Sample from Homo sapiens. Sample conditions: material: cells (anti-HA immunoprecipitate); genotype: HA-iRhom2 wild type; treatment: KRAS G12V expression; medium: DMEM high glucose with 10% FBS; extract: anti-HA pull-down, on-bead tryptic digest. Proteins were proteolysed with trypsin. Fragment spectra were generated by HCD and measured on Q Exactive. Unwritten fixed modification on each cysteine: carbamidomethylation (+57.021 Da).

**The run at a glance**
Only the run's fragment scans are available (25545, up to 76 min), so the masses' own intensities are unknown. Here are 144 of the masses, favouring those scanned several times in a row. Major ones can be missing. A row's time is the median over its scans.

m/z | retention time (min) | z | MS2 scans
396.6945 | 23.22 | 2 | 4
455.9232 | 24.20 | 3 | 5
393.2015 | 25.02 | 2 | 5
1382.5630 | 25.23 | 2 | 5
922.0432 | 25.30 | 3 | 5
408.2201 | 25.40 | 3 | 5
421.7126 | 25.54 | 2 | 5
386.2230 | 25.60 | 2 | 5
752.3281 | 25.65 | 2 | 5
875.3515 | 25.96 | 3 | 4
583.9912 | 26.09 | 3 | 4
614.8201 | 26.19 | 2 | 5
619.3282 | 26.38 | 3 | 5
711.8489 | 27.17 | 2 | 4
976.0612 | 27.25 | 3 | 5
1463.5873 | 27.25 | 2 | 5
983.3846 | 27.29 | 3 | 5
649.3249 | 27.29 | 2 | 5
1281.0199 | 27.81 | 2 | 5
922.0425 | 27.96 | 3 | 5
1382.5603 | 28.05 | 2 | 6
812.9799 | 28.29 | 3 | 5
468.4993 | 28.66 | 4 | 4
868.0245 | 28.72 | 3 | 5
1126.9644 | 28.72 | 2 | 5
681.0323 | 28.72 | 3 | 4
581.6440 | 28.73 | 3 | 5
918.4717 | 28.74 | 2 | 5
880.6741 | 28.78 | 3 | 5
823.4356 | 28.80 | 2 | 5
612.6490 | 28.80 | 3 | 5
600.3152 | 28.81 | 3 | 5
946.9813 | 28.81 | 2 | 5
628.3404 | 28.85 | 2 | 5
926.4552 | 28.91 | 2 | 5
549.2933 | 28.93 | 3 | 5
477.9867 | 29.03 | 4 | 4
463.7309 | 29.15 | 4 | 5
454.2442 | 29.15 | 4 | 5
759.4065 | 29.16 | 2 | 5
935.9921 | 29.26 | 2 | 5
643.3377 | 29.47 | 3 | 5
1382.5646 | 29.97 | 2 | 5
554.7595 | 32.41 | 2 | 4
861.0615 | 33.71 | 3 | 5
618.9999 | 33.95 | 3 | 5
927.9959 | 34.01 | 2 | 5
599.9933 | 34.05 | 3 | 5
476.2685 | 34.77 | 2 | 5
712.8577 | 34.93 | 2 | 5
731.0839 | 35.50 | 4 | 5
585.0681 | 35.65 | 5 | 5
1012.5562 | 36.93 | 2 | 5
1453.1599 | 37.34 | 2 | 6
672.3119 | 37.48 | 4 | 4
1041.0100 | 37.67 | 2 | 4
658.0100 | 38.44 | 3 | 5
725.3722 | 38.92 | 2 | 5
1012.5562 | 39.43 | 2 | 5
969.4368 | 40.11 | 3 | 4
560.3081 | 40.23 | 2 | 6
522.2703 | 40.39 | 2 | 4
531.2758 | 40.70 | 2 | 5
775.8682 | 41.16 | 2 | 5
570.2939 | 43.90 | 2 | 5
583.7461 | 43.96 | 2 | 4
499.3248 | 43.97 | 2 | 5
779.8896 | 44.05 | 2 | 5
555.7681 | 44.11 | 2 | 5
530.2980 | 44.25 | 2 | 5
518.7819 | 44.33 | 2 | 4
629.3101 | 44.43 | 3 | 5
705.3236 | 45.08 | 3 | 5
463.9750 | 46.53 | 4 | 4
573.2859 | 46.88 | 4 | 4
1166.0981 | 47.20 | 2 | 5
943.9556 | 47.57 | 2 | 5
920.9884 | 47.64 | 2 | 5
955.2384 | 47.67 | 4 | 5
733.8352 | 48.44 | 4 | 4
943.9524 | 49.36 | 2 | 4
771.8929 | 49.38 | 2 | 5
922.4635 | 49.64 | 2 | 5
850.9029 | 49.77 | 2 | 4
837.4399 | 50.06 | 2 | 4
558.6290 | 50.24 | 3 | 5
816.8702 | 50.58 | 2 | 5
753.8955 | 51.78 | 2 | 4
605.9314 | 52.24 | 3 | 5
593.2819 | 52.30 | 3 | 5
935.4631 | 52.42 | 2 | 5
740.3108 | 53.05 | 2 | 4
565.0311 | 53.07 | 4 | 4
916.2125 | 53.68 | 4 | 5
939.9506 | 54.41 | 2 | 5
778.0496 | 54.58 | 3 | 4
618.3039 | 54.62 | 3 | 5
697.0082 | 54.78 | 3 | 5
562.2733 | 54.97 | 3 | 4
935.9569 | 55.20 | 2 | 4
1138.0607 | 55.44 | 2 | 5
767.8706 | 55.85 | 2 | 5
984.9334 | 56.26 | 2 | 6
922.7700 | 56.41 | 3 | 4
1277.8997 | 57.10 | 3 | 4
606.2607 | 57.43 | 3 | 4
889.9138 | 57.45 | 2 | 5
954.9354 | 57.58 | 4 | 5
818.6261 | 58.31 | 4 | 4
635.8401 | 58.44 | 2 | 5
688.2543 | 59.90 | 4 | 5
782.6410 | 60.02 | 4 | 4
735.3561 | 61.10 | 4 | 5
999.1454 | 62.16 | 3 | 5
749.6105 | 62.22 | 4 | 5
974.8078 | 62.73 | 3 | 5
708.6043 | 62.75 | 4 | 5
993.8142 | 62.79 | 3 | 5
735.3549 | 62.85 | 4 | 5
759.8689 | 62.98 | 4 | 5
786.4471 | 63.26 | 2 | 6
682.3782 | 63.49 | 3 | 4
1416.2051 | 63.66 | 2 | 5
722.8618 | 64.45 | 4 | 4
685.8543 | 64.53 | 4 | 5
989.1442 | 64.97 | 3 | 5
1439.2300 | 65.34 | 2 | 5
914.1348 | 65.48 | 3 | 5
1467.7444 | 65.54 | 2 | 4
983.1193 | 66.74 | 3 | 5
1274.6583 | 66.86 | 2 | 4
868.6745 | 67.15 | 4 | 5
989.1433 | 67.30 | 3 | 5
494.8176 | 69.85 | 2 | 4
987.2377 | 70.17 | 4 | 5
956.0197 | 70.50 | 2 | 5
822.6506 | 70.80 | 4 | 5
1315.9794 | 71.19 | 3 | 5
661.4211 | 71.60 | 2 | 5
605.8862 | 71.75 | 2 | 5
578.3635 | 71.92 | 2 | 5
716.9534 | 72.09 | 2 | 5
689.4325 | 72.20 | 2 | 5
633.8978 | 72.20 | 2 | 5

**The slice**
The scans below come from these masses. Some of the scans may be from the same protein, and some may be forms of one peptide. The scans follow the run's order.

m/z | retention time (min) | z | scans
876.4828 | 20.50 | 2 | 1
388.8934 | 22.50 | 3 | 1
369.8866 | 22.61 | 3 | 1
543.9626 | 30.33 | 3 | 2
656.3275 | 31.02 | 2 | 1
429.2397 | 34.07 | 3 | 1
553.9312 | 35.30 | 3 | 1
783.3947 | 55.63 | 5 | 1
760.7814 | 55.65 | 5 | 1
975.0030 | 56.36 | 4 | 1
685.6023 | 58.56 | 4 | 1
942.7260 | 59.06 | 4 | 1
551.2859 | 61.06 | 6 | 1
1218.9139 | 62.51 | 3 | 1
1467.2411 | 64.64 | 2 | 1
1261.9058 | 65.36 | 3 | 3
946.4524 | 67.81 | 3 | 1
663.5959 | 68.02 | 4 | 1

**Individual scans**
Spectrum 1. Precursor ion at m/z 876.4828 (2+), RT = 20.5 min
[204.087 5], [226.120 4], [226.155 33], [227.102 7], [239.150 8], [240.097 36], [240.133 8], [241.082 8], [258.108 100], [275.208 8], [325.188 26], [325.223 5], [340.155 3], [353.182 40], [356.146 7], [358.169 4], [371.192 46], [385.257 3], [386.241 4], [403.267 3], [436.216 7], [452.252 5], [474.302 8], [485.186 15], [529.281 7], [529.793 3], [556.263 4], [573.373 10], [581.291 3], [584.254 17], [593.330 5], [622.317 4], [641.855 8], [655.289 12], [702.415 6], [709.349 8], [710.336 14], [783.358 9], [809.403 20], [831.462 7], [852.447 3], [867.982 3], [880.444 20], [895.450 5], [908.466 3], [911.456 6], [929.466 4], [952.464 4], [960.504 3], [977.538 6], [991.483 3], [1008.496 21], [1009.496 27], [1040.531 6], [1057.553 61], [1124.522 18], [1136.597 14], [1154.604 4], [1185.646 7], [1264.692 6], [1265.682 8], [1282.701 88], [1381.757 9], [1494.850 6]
Fragment matches: 275.208 y2 +KK | 403.267 y3 +Q | 474.302 y4 +A | 573.373 y5 +V | 702.415 y6 +E | 831.462 y7 +E | 960.504 y8 +E | 1057.553 y9 +P | 529.281 y9 2+ | 1185.646 y10 +K | 593.330 y10 2+ | 1282.701 y11 +P | 641.855 y11 2+ | 1381.757 y12 +V | 1494.850 y13 +I | 258.108 b2 +EQ | 371.192 b3 +I | 385.257 y3-H2O | 386.241 y3-NH3 | 1040.531 y9-NH3 | 1264.692 y11-H2O | 1265.682 y11-NH3 | 240.097 b2-H2O | 241.082 b2-NH3 | 353.182 b3-H2O | 452.252 b4-H2O | 581.291 b10-H2O 2+ | 226.155 int. PK | 227.102 int. PE | 325.223 int. VPK | 356.146 int. PEE | 485.186 int. PEEE | 584.254 int. PEEEV | 655.289 int. PEEEVA | 710.336 int. PKPEEE
Potential peptides: {"EQIVPKPEEEVAQKK": 0.99}
Source protein: Large ribosomal subunit protein uL22 (RPL17, P18621)

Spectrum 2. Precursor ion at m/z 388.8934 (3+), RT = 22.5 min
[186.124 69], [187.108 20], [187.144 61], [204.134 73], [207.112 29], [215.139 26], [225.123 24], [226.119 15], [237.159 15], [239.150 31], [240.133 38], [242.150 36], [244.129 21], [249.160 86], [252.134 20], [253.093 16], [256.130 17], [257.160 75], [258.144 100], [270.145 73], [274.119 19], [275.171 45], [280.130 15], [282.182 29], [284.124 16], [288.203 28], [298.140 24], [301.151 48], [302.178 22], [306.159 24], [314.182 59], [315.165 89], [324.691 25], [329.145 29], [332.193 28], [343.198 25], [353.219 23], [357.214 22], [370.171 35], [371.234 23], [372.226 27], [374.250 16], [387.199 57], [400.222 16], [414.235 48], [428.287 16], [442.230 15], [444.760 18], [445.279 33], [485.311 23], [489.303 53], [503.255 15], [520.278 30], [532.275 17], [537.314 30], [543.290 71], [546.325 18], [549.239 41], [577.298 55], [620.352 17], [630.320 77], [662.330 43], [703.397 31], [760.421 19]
Fragment matches: no ion series assigned
Potential peptides: no peptide assigned

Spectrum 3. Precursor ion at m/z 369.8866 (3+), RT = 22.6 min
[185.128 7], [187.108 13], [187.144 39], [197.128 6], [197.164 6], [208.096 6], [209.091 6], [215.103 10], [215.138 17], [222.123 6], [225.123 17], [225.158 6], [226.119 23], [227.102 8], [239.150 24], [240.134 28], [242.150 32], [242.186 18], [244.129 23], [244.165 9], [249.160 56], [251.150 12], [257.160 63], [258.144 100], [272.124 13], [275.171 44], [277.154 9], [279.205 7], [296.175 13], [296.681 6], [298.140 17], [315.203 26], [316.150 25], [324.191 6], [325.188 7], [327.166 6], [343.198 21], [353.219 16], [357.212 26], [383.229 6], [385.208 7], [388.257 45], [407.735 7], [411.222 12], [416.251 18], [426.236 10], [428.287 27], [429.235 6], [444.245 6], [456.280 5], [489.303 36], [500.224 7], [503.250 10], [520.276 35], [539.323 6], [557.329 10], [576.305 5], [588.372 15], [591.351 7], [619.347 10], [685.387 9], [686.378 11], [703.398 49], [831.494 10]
Fragment matches: 275.171 y2 +QK | 388.257 y3 +L | 489.303 y4 +T | 588.372 y5 +V | 703.398 y6 +D | 831.494 y7 +K | 416.251 y7 2+ | 277.154 b2 +YL | 520.276 b4 +KD | 619.347 b5 +V | 257.160 y2-H2O | 258.144 y2-NH3 | 685.387 y6-H2O | 686.378 y6-NH3 | 343.198 y6-H2O 2+ | 407.735 y7-NH3 2+ | 503.250 b4-NH3 | 249.160 a2 | 591.351 a5 | 187.108 int. DV-CO | 187.144 int. TL-CO | 197.128 int. TL-H2O | 215.103 int. DV | 215.138 int. TL | 242.150 int. LQ | 242.186 int. LK | 244.129 int. KD | 298.140 int. DVT-H2O | 316.150 int. DVT | 357.212 int. LKD | 429.235 int. DVTL | 444.245 int. KDVT | 456.280 int. LKDV
Potential peptides: {"YLKDVTLQK": 0.99}
Source protein: Large ribosomal subunit protein uL22 (RPL17, P18621)

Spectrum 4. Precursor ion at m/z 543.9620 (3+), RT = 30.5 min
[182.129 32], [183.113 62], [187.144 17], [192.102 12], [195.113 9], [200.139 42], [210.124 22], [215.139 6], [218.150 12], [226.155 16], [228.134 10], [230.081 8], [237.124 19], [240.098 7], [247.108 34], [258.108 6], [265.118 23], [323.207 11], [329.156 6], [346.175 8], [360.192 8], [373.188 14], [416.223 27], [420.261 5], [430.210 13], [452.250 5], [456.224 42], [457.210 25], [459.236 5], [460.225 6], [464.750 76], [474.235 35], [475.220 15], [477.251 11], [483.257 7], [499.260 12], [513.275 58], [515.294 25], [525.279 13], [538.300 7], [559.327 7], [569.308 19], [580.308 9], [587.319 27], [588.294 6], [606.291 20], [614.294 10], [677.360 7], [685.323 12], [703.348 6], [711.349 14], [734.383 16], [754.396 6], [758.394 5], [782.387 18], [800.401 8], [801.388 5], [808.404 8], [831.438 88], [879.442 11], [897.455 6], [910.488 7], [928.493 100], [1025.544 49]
Fragment matches: no ion series assigned
Potential peptides: unknown

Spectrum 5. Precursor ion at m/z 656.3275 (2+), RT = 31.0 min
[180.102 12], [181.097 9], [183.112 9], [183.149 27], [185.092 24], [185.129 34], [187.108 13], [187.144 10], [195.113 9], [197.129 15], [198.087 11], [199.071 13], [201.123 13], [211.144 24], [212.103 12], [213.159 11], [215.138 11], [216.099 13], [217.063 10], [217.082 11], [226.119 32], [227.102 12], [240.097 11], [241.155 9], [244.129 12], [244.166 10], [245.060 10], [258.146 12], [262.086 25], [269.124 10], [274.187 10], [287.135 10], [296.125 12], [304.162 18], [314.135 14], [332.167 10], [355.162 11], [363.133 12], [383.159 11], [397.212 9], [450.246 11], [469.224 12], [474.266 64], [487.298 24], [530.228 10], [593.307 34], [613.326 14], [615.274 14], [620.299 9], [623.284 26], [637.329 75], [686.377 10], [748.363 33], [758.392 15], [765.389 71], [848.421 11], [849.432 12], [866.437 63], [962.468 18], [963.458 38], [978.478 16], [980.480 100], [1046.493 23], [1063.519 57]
Fragment matches: 304.162 y2 +ER | 474.266 y4 +GL | 637.329 y5 +Y | 765.389 y6 +Q | 866.437 y7 +T | 980.480 y8 +N | 185.129 b2 +AL | 332.167 b3 +M[+15.9949] | 287.135 y2-NH3 | 620.299 y5-NH3 | 748.363 y6-NH3 | 848.421 y7-H2O | 962.468 y8-H2O | 963.458 y8-NH3 | 1063.519 y9-CH4SO | 530.228 b5-NH3 | 198.087 int. NT-H2O | 216.099 int. NT | 262.086 int. M[+15.9949]N | 363.133 int. M[+15.9949]NT
Potential peptides: {"ALM[+15.9949]NTQYGLER": 0.99}
Source protein: Protein diaphanous homolog 3 (DIAPH3, Q9NSV4)

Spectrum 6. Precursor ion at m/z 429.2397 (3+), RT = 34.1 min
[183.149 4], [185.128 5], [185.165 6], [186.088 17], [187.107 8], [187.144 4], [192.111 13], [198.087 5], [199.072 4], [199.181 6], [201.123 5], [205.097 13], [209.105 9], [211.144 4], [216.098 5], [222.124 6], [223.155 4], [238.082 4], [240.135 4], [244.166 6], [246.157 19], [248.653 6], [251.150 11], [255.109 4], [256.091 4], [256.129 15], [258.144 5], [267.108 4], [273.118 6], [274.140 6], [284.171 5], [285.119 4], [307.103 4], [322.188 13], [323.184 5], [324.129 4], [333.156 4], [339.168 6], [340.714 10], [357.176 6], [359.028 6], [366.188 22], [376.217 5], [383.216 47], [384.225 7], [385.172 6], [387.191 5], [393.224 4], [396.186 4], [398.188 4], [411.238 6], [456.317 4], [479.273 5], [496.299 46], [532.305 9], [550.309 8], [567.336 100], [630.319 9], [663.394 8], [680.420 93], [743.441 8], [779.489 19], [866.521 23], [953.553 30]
Fragment matches: 246.157 y2 +AR | 383.216 y3 +H | 192.111 y3 2+ | 496.299 y4 +I | 248.653 y4 2+ | 567.336 y5 +A | 284.171 y5 2+ | 680.420 y6 +L | 340.714 y6 2+ | 779.489 y7 +V | 866.521 y8 +S | 953.553 y9 +S | 205.097 b2 +FG | 333.156 b3 +Q | 366.188 y3-NH3 | 479.273 y4-NH3 | 550.309 y5-NH3 | 663.394 y6-NH3 | 532.305 y10-H2O 2+ | 185.128 int. LA | 186.088 int. GQ | 187.107 int. SV | 198.087 int. QS-H2O | 209.105 int. HA | 216.098 int. QS | 223.155 int. IH-CO | 251.150 int. IH | 255.109 int. GQS-H2O | 256.129 int. SSV-H2O | 273.118 int. GQS | 274.140 int. SSV | 322.188 int. AIH | 393.224 int. AIHA
Potential peptides: {"FGQSSVLAIHAR": 0.99}
Source protein: Zinc finger protein 768 (ZNF768, Q9H5H4)

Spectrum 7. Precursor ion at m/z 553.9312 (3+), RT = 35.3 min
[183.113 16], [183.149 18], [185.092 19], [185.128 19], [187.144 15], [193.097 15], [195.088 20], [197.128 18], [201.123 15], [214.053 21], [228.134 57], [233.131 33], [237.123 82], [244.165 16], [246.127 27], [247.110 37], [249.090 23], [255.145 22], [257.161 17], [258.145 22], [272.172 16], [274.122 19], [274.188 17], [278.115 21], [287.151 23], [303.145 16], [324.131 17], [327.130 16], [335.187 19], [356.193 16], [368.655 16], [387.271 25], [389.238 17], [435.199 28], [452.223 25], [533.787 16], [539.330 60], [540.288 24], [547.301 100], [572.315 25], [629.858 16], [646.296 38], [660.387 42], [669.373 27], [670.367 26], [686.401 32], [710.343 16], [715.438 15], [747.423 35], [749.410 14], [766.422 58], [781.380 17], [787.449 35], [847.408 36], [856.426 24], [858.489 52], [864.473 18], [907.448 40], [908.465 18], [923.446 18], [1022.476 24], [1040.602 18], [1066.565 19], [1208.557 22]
Fragment matches: 274.188 y2 +VR | 387.271 y3 +L | 547.301 y4 +C | 660.387 y5 +I | 747.423 y6 +S | 907.448 y7 +C | 1022.476 y8 +D | 1208.557 y9 +W | 258.145 b2 +KE | 452.223 b4 +GH | 257.161 y2-NH3 | 435.199 b4-NH3 | 368.655 b6-NH3 2+ | 324.131 int. EGH
Potential peptides: {"KEGHWDCSICLVR": 0.99}
Source protein: E3 SUMO-protein ligase RanBP2 (RANBP2, P49792)

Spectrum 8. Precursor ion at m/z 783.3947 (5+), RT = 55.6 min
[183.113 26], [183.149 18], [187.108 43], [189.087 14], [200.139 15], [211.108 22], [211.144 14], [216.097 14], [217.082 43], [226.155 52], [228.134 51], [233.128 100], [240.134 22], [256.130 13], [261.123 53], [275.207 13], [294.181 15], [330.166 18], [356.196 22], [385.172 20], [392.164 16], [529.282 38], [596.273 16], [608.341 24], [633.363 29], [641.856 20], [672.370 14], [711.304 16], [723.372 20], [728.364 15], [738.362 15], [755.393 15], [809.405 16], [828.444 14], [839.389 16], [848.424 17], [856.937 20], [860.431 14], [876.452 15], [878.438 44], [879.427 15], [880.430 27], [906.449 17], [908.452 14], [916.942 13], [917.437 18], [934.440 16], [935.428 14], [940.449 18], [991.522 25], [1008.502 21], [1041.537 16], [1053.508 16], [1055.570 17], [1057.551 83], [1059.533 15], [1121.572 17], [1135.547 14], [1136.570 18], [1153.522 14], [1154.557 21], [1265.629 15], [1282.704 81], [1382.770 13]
Fragment matches: 275.207 y2 +KK | 1057.551 y9 | 529.282 y9 2+ | 1282.704 y11 +PK | 641.856 y11 2+ | 1055.570 y18 2+ | 828.444 y21 3+ +M[+15.9949]IL | 228.134 b2 +IN | 211.108 b2-NH3 | 200.139 a2 | 392.164 int. PYM
Potential peptides: {"INPYMSSPCHIEM[+15.9949]ILTEKEQIVPKPEEEVAQKK picked at isotope +1": 0.30, "INPYM[+15.9949]SSPCHIEMILTEKEQIVPKPEEEVAQKK picked at isotope +1": 0.25}
Source protein: Large ribosomal subunit protein uL22 (RPL17, P18621), if the peptide is right

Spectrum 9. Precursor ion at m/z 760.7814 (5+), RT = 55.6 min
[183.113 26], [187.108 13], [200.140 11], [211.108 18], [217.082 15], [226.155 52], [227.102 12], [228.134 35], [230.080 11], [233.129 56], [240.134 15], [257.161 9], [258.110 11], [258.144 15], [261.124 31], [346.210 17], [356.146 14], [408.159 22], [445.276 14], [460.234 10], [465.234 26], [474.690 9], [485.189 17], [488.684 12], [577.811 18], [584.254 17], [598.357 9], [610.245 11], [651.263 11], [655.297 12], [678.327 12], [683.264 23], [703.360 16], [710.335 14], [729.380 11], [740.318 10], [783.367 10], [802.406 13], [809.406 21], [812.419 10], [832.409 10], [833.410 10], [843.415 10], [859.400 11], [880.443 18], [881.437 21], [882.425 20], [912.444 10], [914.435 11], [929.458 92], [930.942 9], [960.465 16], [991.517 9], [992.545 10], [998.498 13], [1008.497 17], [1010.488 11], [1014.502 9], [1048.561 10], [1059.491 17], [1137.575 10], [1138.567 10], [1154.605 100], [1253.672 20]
Fragment matches: 346.210 y3 +AQK | 445.276 y4 +V | 703.360 y6 +EE | 832.409 y7 +E | 929.458 y8 +P | 465.234 y8 2+ | 1154.605 y10 +PK | 577.811 y10 2+ | 1253.672 y11 +V | 812.419 y14 2+ +EQI | 991.517 y17 2+ +TEK | 228.134 b2 +IN | 257.161 y2-H2O | 258.144 y2-NH3 | 912.444 y8-NH3 | 1137.575 y10-NH3 | 211.108 b2-NH3 | 200.140 a2 | 356.146 int. PEE | 408.159 int. PYM[+15.9949] | 485.189 int. PEEE | 584.254 int. PEEEV | 655.297 int. PEEEVA | 710.335 int. PKPEEE | 833.410 y7 M+1
Potential peptides: {"INPYM[+15.9949]SSPCHIEM[+15.9949]ILTEKEQIVPKPEEEVAQK": 0.90}
Source protein: Large ribosomal subunit protein uL22 (RPL17, P18621)

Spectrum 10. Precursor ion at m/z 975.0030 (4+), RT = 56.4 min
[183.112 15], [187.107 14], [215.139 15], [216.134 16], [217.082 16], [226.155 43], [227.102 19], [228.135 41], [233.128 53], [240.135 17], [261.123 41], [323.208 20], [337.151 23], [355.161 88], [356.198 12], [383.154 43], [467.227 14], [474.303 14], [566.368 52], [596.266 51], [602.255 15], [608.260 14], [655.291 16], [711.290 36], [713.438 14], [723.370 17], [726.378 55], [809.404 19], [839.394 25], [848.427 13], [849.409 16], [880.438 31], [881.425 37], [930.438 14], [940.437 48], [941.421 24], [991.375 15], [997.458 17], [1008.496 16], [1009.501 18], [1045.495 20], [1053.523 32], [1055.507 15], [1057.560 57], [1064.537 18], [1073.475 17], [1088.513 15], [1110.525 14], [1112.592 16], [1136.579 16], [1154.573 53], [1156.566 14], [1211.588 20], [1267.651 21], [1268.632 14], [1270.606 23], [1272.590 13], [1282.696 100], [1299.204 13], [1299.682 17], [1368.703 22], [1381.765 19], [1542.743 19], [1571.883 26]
Fragment matches: 474.303 y4 | 1057.560 y9 | 1282.696 y11 +PK | 1381.765 y12 +V | 228.135 b2 +IN
Potential peptides: {"INPYMSSPCHIEMILTEKEQIVPKPEEEVAQKK picked at isotope +1": 0.55}
Source protein: Large ribosomal subunit protein uL22 (RPL17, P18621), if the peptide is right

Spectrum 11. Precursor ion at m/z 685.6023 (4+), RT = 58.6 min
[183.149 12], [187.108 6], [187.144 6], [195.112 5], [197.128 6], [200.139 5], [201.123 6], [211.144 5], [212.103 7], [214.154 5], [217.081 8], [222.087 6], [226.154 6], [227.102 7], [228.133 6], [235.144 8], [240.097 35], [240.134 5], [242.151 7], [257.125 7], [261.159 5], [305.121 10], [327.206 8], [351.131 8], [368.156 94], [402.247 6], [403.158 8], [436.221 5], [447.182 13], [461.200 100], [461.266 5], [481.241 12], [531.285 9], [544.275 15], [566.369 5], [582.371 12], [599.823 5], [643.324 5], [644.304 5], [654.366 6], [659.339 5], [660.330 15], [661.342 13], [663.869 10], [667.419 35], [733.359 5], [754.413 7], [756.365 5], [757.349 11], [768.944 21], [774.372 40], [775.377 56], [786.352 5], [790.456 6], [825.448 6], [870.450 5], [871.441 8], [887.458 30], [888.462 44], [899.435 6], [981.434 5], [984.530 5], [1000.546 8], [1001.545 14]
Fragment matches: no ion series assigned
Potential peptides: no reliable match

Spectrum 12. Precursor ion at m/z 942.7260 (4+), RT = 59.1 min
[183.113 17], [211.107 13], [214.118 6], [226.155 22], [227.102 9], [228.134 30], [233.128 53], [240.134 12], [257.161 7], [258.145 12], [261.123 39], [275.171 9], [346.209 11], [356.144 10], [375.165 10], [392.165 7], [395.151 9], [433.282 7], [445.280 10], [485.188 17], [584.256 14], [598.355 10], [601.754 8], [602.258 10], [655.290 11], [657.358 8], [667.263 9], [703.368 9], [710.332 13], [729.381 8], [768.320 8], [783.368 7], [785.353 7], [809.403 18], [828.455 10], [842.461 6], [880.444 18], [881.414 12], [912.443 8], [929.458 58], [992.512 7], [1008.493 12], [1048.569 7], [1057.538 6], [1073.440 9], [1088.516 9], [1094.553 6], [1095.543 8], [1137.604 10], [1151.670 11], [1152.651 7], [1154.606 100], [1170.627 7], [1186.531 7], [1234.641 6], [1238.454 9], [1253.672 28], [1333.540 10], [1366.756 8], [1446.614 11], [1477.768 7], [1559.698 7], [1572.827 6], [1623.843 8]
Against scan 9, this peptide measures about 32.00 Da lighter. Shared peaks include that scan's b2, y3, y4, y6, y8, y10 and y11.
Fragment matches: 275.171 y2 +QK | 346.209 y3 +A | 445.280 y4 +V | 703.368 y6 +EE | 929.458 y8 +PE | 1154.606 y10 +PK | 1253.672 y11 +V | 1366.756 y12 +I | 1234.641 y21 2+ | 992.512 y25 3+ | 228.134 b2 +IN | 257.161 y2-H2O | 258.145 y2-NH3 | 211.107 b2-NH3 | 602.258 b5-NH3 | 356.144 int. PEE | 375.165 int. NPY | 392.165 int. PYM | 395.151 int. PCH | 485.188 int. PEEE | 584.256 int. PEEEV | 655.290 int. PEEEVA | 710.332 int. PKPEEE | 768.320 int. PCHIEM
Potential peptides: {"INPYMSSPCHIEMILTEKEQIVPKPEEEVAQK": 0.90}
Source protein: Large ribosomal subunit protein uL22 (RPL17, P18621)

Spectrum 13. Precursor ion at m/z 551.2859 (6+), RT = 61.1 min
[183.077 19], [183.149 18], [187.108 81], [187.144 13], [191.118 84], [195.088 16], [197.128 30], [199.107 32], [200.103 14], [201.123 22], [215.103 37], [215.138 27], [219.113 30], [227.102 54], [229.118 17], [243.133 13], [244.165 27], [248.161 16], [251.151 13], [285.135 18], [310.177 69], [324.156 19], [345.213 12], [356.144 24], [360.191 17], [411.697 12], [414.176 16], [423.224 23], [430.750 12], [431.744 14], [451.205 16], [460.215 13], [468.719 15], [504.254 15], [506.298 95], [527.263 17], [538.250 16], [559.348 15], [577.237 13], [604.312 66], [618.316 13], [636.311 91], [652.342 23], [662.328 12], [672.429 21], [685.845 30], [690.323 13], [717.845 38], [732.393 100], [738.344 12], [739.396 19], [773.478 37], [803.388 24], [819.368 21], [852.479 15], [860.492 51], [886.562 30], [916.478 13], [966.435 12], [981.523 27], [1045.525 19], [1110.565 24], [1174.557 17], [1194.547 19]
Fragment matches: 310.177 y2 +YK | 506.298 y4 +PV | 732.393 y6 +PE | 860.492 y7 +K | 430.750 y7 2+ | 200.103 b2 +AQ | 451.205 b5 +GHG | 411.697 b9 2+ | 468.719 b10 2+ +N | 618.316 y5-NH3 | 183.077 b2-NH3 | 324.156 int. PEP | 360.191 int. PVY | 414.176 int. EFH | 423.224 int. PEPV | 527.263 int. EFHL | 577.237 int. YEFH
Potential peptides: {"AQGHGAKGDNVYEFHLEFLDLVKPEPVYK picked at isotope +2": 0.85}
Source protein: Very-long-chain (3R)-3-hydroxyacyl-CoA dehydratase 3 (HACD3, Q9P035)

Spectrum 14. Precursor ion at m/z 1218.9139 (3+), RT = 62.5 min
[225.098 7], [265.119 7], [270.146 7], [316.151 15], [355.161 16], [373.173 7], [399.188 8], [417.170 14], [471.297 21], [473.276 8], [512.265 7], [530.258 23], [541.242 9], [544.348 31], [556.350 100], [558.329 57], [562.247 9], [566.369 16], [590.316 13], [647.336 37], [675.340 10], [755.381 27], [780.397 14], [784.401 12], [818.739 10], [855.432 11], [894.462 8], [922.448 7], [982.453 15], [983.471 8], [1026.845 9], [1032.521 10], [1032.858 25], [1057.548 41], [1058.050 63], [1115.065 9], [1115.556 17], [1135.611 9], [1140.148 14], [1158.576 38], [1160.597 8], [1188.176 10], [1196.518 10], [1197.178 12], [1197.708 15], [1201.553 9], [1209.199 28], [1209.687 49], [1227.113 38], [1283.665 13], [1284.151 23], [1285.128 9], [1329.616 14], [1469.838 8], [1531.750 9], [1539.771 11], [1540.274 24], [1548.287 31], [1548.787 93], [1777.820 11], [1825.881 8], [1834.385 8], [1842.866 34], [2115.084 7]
Fragment matches: 541.242 y4 | 983.471 y8 | 1777.820 y16 | 982.453 b18 2+ | 1196.518 y10-NH3
Potential peptides: {"VQEAQKSQTEEITSTTDSVYTGGTEVM[+15.9949]VPSFCK picked at isotope +1": 0.45}
Source protein: E3 SUMO-protein ligase RanBP2 (RANBP2, P49792), if the peptide is right

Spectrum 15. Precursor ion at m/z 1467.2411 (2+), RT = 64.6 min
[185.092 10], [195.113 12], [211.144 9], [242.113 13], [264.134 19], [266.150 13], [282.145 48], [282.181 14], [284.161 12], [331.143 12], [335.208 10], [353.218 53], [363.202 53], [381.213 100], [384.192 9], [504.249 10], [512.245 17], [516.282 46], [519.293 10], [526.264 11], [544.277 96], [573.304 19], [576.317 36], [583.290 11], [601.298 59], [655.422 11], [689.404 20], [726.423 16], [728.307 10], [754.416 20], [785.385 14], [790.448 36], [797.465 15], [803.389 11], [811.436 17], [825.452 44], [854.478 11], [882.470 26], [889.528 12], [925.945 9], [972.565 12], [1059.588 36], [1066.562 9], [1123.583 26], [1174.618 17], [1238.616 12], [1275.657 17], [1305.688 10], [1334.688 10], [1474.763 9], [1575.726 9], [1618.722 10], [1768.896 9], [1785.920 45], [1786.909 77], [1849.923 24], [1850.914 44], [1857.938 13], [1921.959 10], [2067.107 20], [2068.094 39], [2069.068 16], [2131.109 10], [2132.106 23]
Fragment matches: no ion series assigned
Potential peptides: none found

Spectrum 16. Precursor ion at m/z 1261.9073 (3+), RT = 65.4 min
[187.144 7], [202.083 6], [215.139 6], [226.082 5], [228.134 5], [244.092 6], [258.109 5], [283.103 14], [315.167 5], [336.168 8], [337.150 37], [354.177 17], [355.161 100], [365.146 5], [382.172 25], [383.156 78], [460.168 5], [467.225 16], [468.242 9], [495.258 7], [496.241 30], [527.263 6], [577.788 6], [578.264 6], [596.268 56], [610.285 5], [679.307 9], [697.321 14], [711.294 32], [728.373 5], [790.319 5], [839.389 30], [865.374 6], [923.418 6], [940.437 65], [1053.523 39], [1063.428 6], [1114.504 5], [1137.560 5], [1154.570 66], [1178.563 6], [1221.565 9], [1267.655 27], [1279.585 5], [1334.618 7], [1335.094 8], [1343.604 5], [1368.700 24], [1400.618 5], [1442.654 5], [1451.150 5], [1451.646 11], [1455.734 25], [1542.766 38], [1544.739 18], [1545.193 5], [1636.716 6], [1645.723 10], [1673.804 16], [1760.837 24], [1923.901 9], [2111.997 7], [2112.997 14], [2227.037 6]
Fragment matches: no ion series assigned
Potential peptides: unidentified

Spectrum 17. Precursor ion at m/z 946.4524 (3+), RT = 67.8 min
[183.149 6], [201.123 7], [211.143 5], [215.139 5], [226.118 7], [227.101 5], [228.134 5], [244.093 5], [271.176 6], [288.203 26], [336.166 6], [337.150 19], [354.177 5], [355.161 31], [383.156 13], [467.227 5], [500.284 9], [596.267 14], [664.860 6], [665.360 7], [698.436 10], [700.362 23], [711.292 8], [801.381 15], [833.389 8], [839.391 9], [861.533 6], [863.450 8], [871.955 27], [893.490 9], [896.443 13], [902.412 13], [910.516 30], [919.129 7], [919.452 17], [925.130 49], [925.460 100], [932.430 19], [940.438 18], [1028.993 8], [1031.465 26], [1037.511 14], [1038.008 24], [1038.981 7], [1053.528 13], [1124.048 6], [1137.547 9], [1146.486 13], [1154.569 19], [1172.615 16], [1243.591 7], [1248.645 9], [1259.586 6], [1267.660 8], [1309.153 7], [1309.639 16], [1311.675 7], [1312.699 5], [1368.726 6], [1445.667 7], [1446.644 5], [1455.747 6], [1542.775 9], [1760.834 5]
Fragment matches: 288.203 y2 +LR | 833.389 y13 2+ | 698.436 b6 | 910.516 b8 +PD | 1172.615 b10 +FD | 664.860 b11 2+ +R | 871.955 b14 2+ +WLD | 1037.511 b17 2+ +ESD | 1137.547 b19 2+ +AE | 271.176 y2-NH3 | 500.284 y4-CH4SO | 700.362 y6-CH4SO | 1031.465 y9-CH4SO | 1146.486 y10-CH4SO | 801.381 y13-CH4SO 2+ | 893.490 b8-NH3 | 1311.675 b11-NH3 | 863.450 b14-NH3 2+ | 1028.993 b17-NH3 2+ | 925.130 precursor-CH4SO 3+ | 665.360 b11 2+ M+1 | 925.460 precursor-CH4SO 3+ M+1 | 1038.008 b17 2+ M+1
Potential peptides: {"RPLFLAPDFDRWLDESDAEM[+15.9949]ELR": 0.90}
Source protein: Very-long-chain (3R)-3-hydroxyacyl-CoA dehydratase 3 (HACD3, Q9P035)

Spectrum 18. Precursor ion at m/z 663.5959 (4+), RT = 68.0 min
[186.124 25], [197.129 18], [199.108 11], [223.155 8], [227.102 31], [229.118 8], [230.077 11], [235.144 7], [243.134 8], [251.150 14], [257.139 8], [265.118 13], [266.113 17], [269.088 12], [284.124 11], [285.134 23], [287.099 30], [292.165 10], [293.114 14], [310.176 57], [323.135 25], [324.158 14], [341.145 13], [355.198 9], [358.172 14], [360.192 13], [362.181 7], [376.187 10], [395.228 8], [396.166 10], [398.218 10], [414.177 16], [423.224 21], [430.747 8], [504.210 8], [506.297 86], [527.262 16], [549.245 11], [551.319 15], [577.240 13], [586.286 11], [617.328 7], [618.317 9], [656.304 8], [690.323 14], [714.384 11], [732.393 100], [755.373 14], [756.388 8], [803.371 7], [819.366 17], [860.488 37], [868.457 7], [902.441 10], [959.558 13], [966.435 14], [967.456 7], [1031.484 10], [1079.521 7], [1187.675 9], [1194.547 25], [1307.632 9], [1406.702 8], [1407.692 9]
Fragment matches: 310.176 y2 +YK | 506.297 y4 +PV | 732.393 y6 +PE | 860.488 y7 +K | 430.747 y7 2+ | 959.558 y8 +V | 1187.675 y10 +DL | 287.099 b3 +GDN | 292.165 y2-H2O | 617.328 y5-H2O | 618.317 y5-NH3 | 714.384 y6-H2O | 269.088 b3-H2O | 324.158 int. PEP | 355.198 int. KPE | 360.192 int. PVY | 376.187 int. FLD | 396.166 int. EFH-H2O | 398.218 int. FHL | 414.177 int. EFH | 423.224 int. PEPV | 527.262 int. EFHL | 577.240 int. YEFH | 586.286 int. PEPVY
Potential peptides: {"GDNVYEFHLEFLDLVKPEPVYK": 0.90}
Source protein: Very-long-chain (3R)-3-hydroxyacyl-CoA dehydratase 3 (HACD3, Q9P035)

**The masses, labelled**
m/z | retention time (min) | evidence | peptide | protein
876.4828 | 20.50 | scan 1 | EQIVPKPEEEVAQKK | RPL17
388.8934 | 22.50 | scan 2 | unknown | -
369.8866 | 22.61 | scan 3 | YLKDVTLQK | RPL17
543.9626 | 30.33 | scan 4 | unknown | -
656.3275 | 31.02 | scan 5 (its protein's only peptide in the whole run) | ALM[+15.9949]NTQYGLER | DIAPH3 (rests on one peptide)
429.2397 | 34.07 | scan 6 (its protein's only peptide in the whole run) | FGQSSVLAIHAR | ZNF768 (rests on one peptide)
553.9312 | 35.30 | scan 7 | KEGHWDCSICLVR | RANBP2
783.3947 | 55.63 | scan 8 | INPYMSSPCHIEM[+15.9949]ILTEKEQIVPKPEEEVAQKK picked at isotope +1 (only a guess) | RPL17, if the peptide is right
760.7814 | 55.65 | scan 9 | INPYM[+15.9949]SSPCHIEM[+15.9949]ILTEKEQIVPKPEEEVAQK | RPL17
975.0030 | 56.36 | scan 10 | INPYMSSPCHIEMILTEKEQIVPKPEEEVAQKK picked at isotope +1 (uncertain) | RPL17, if the peptide is right
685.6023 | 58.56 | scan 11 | unknown | -
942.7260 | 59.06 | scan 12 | INPYMSSPCHIEMILTEKEQIVPKPEEEVAQK | RPL17
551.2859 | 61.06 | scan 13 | AQGHGAKGDNVYEFHLEFLDLVKPEPVYK picked at isotope +2 | HACD3
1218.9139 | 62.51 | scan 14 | VQEAQKSQTEEITSTTDSVYTGGTEVM[+15.9949]VPSFCK picked at isotope +1 (only a guess) | RANBP2, if the peptide is right
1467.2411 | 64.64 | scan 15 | unknown | -
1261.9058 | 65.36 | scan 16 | unknown | -
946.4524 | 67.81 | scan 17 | RPLFLAPDFDRWLDESDAEM[+15.9949]ELR | HACD3
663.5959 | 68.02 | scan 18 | GDNVYEFHLEFLDLVKPEPVYK | HACD3

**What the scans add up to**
- Scans 1, 3, 9 and 12: 3 peptides of Large ribosomal subunit protein uL22 (RPL17, P18621). These scans cover residues 47-55 and 136-168 of its 184 residues. Scans 8 and 10 may belong here too.
- Scans 13, 17 and 18: 3 peptides of Very-long-chain (3R)-3-hydroxyacyl-CoA dehydratase 3 (HACD3, Q9P035). These scans cover residues 44-72 and 99-121 of its 362 residues.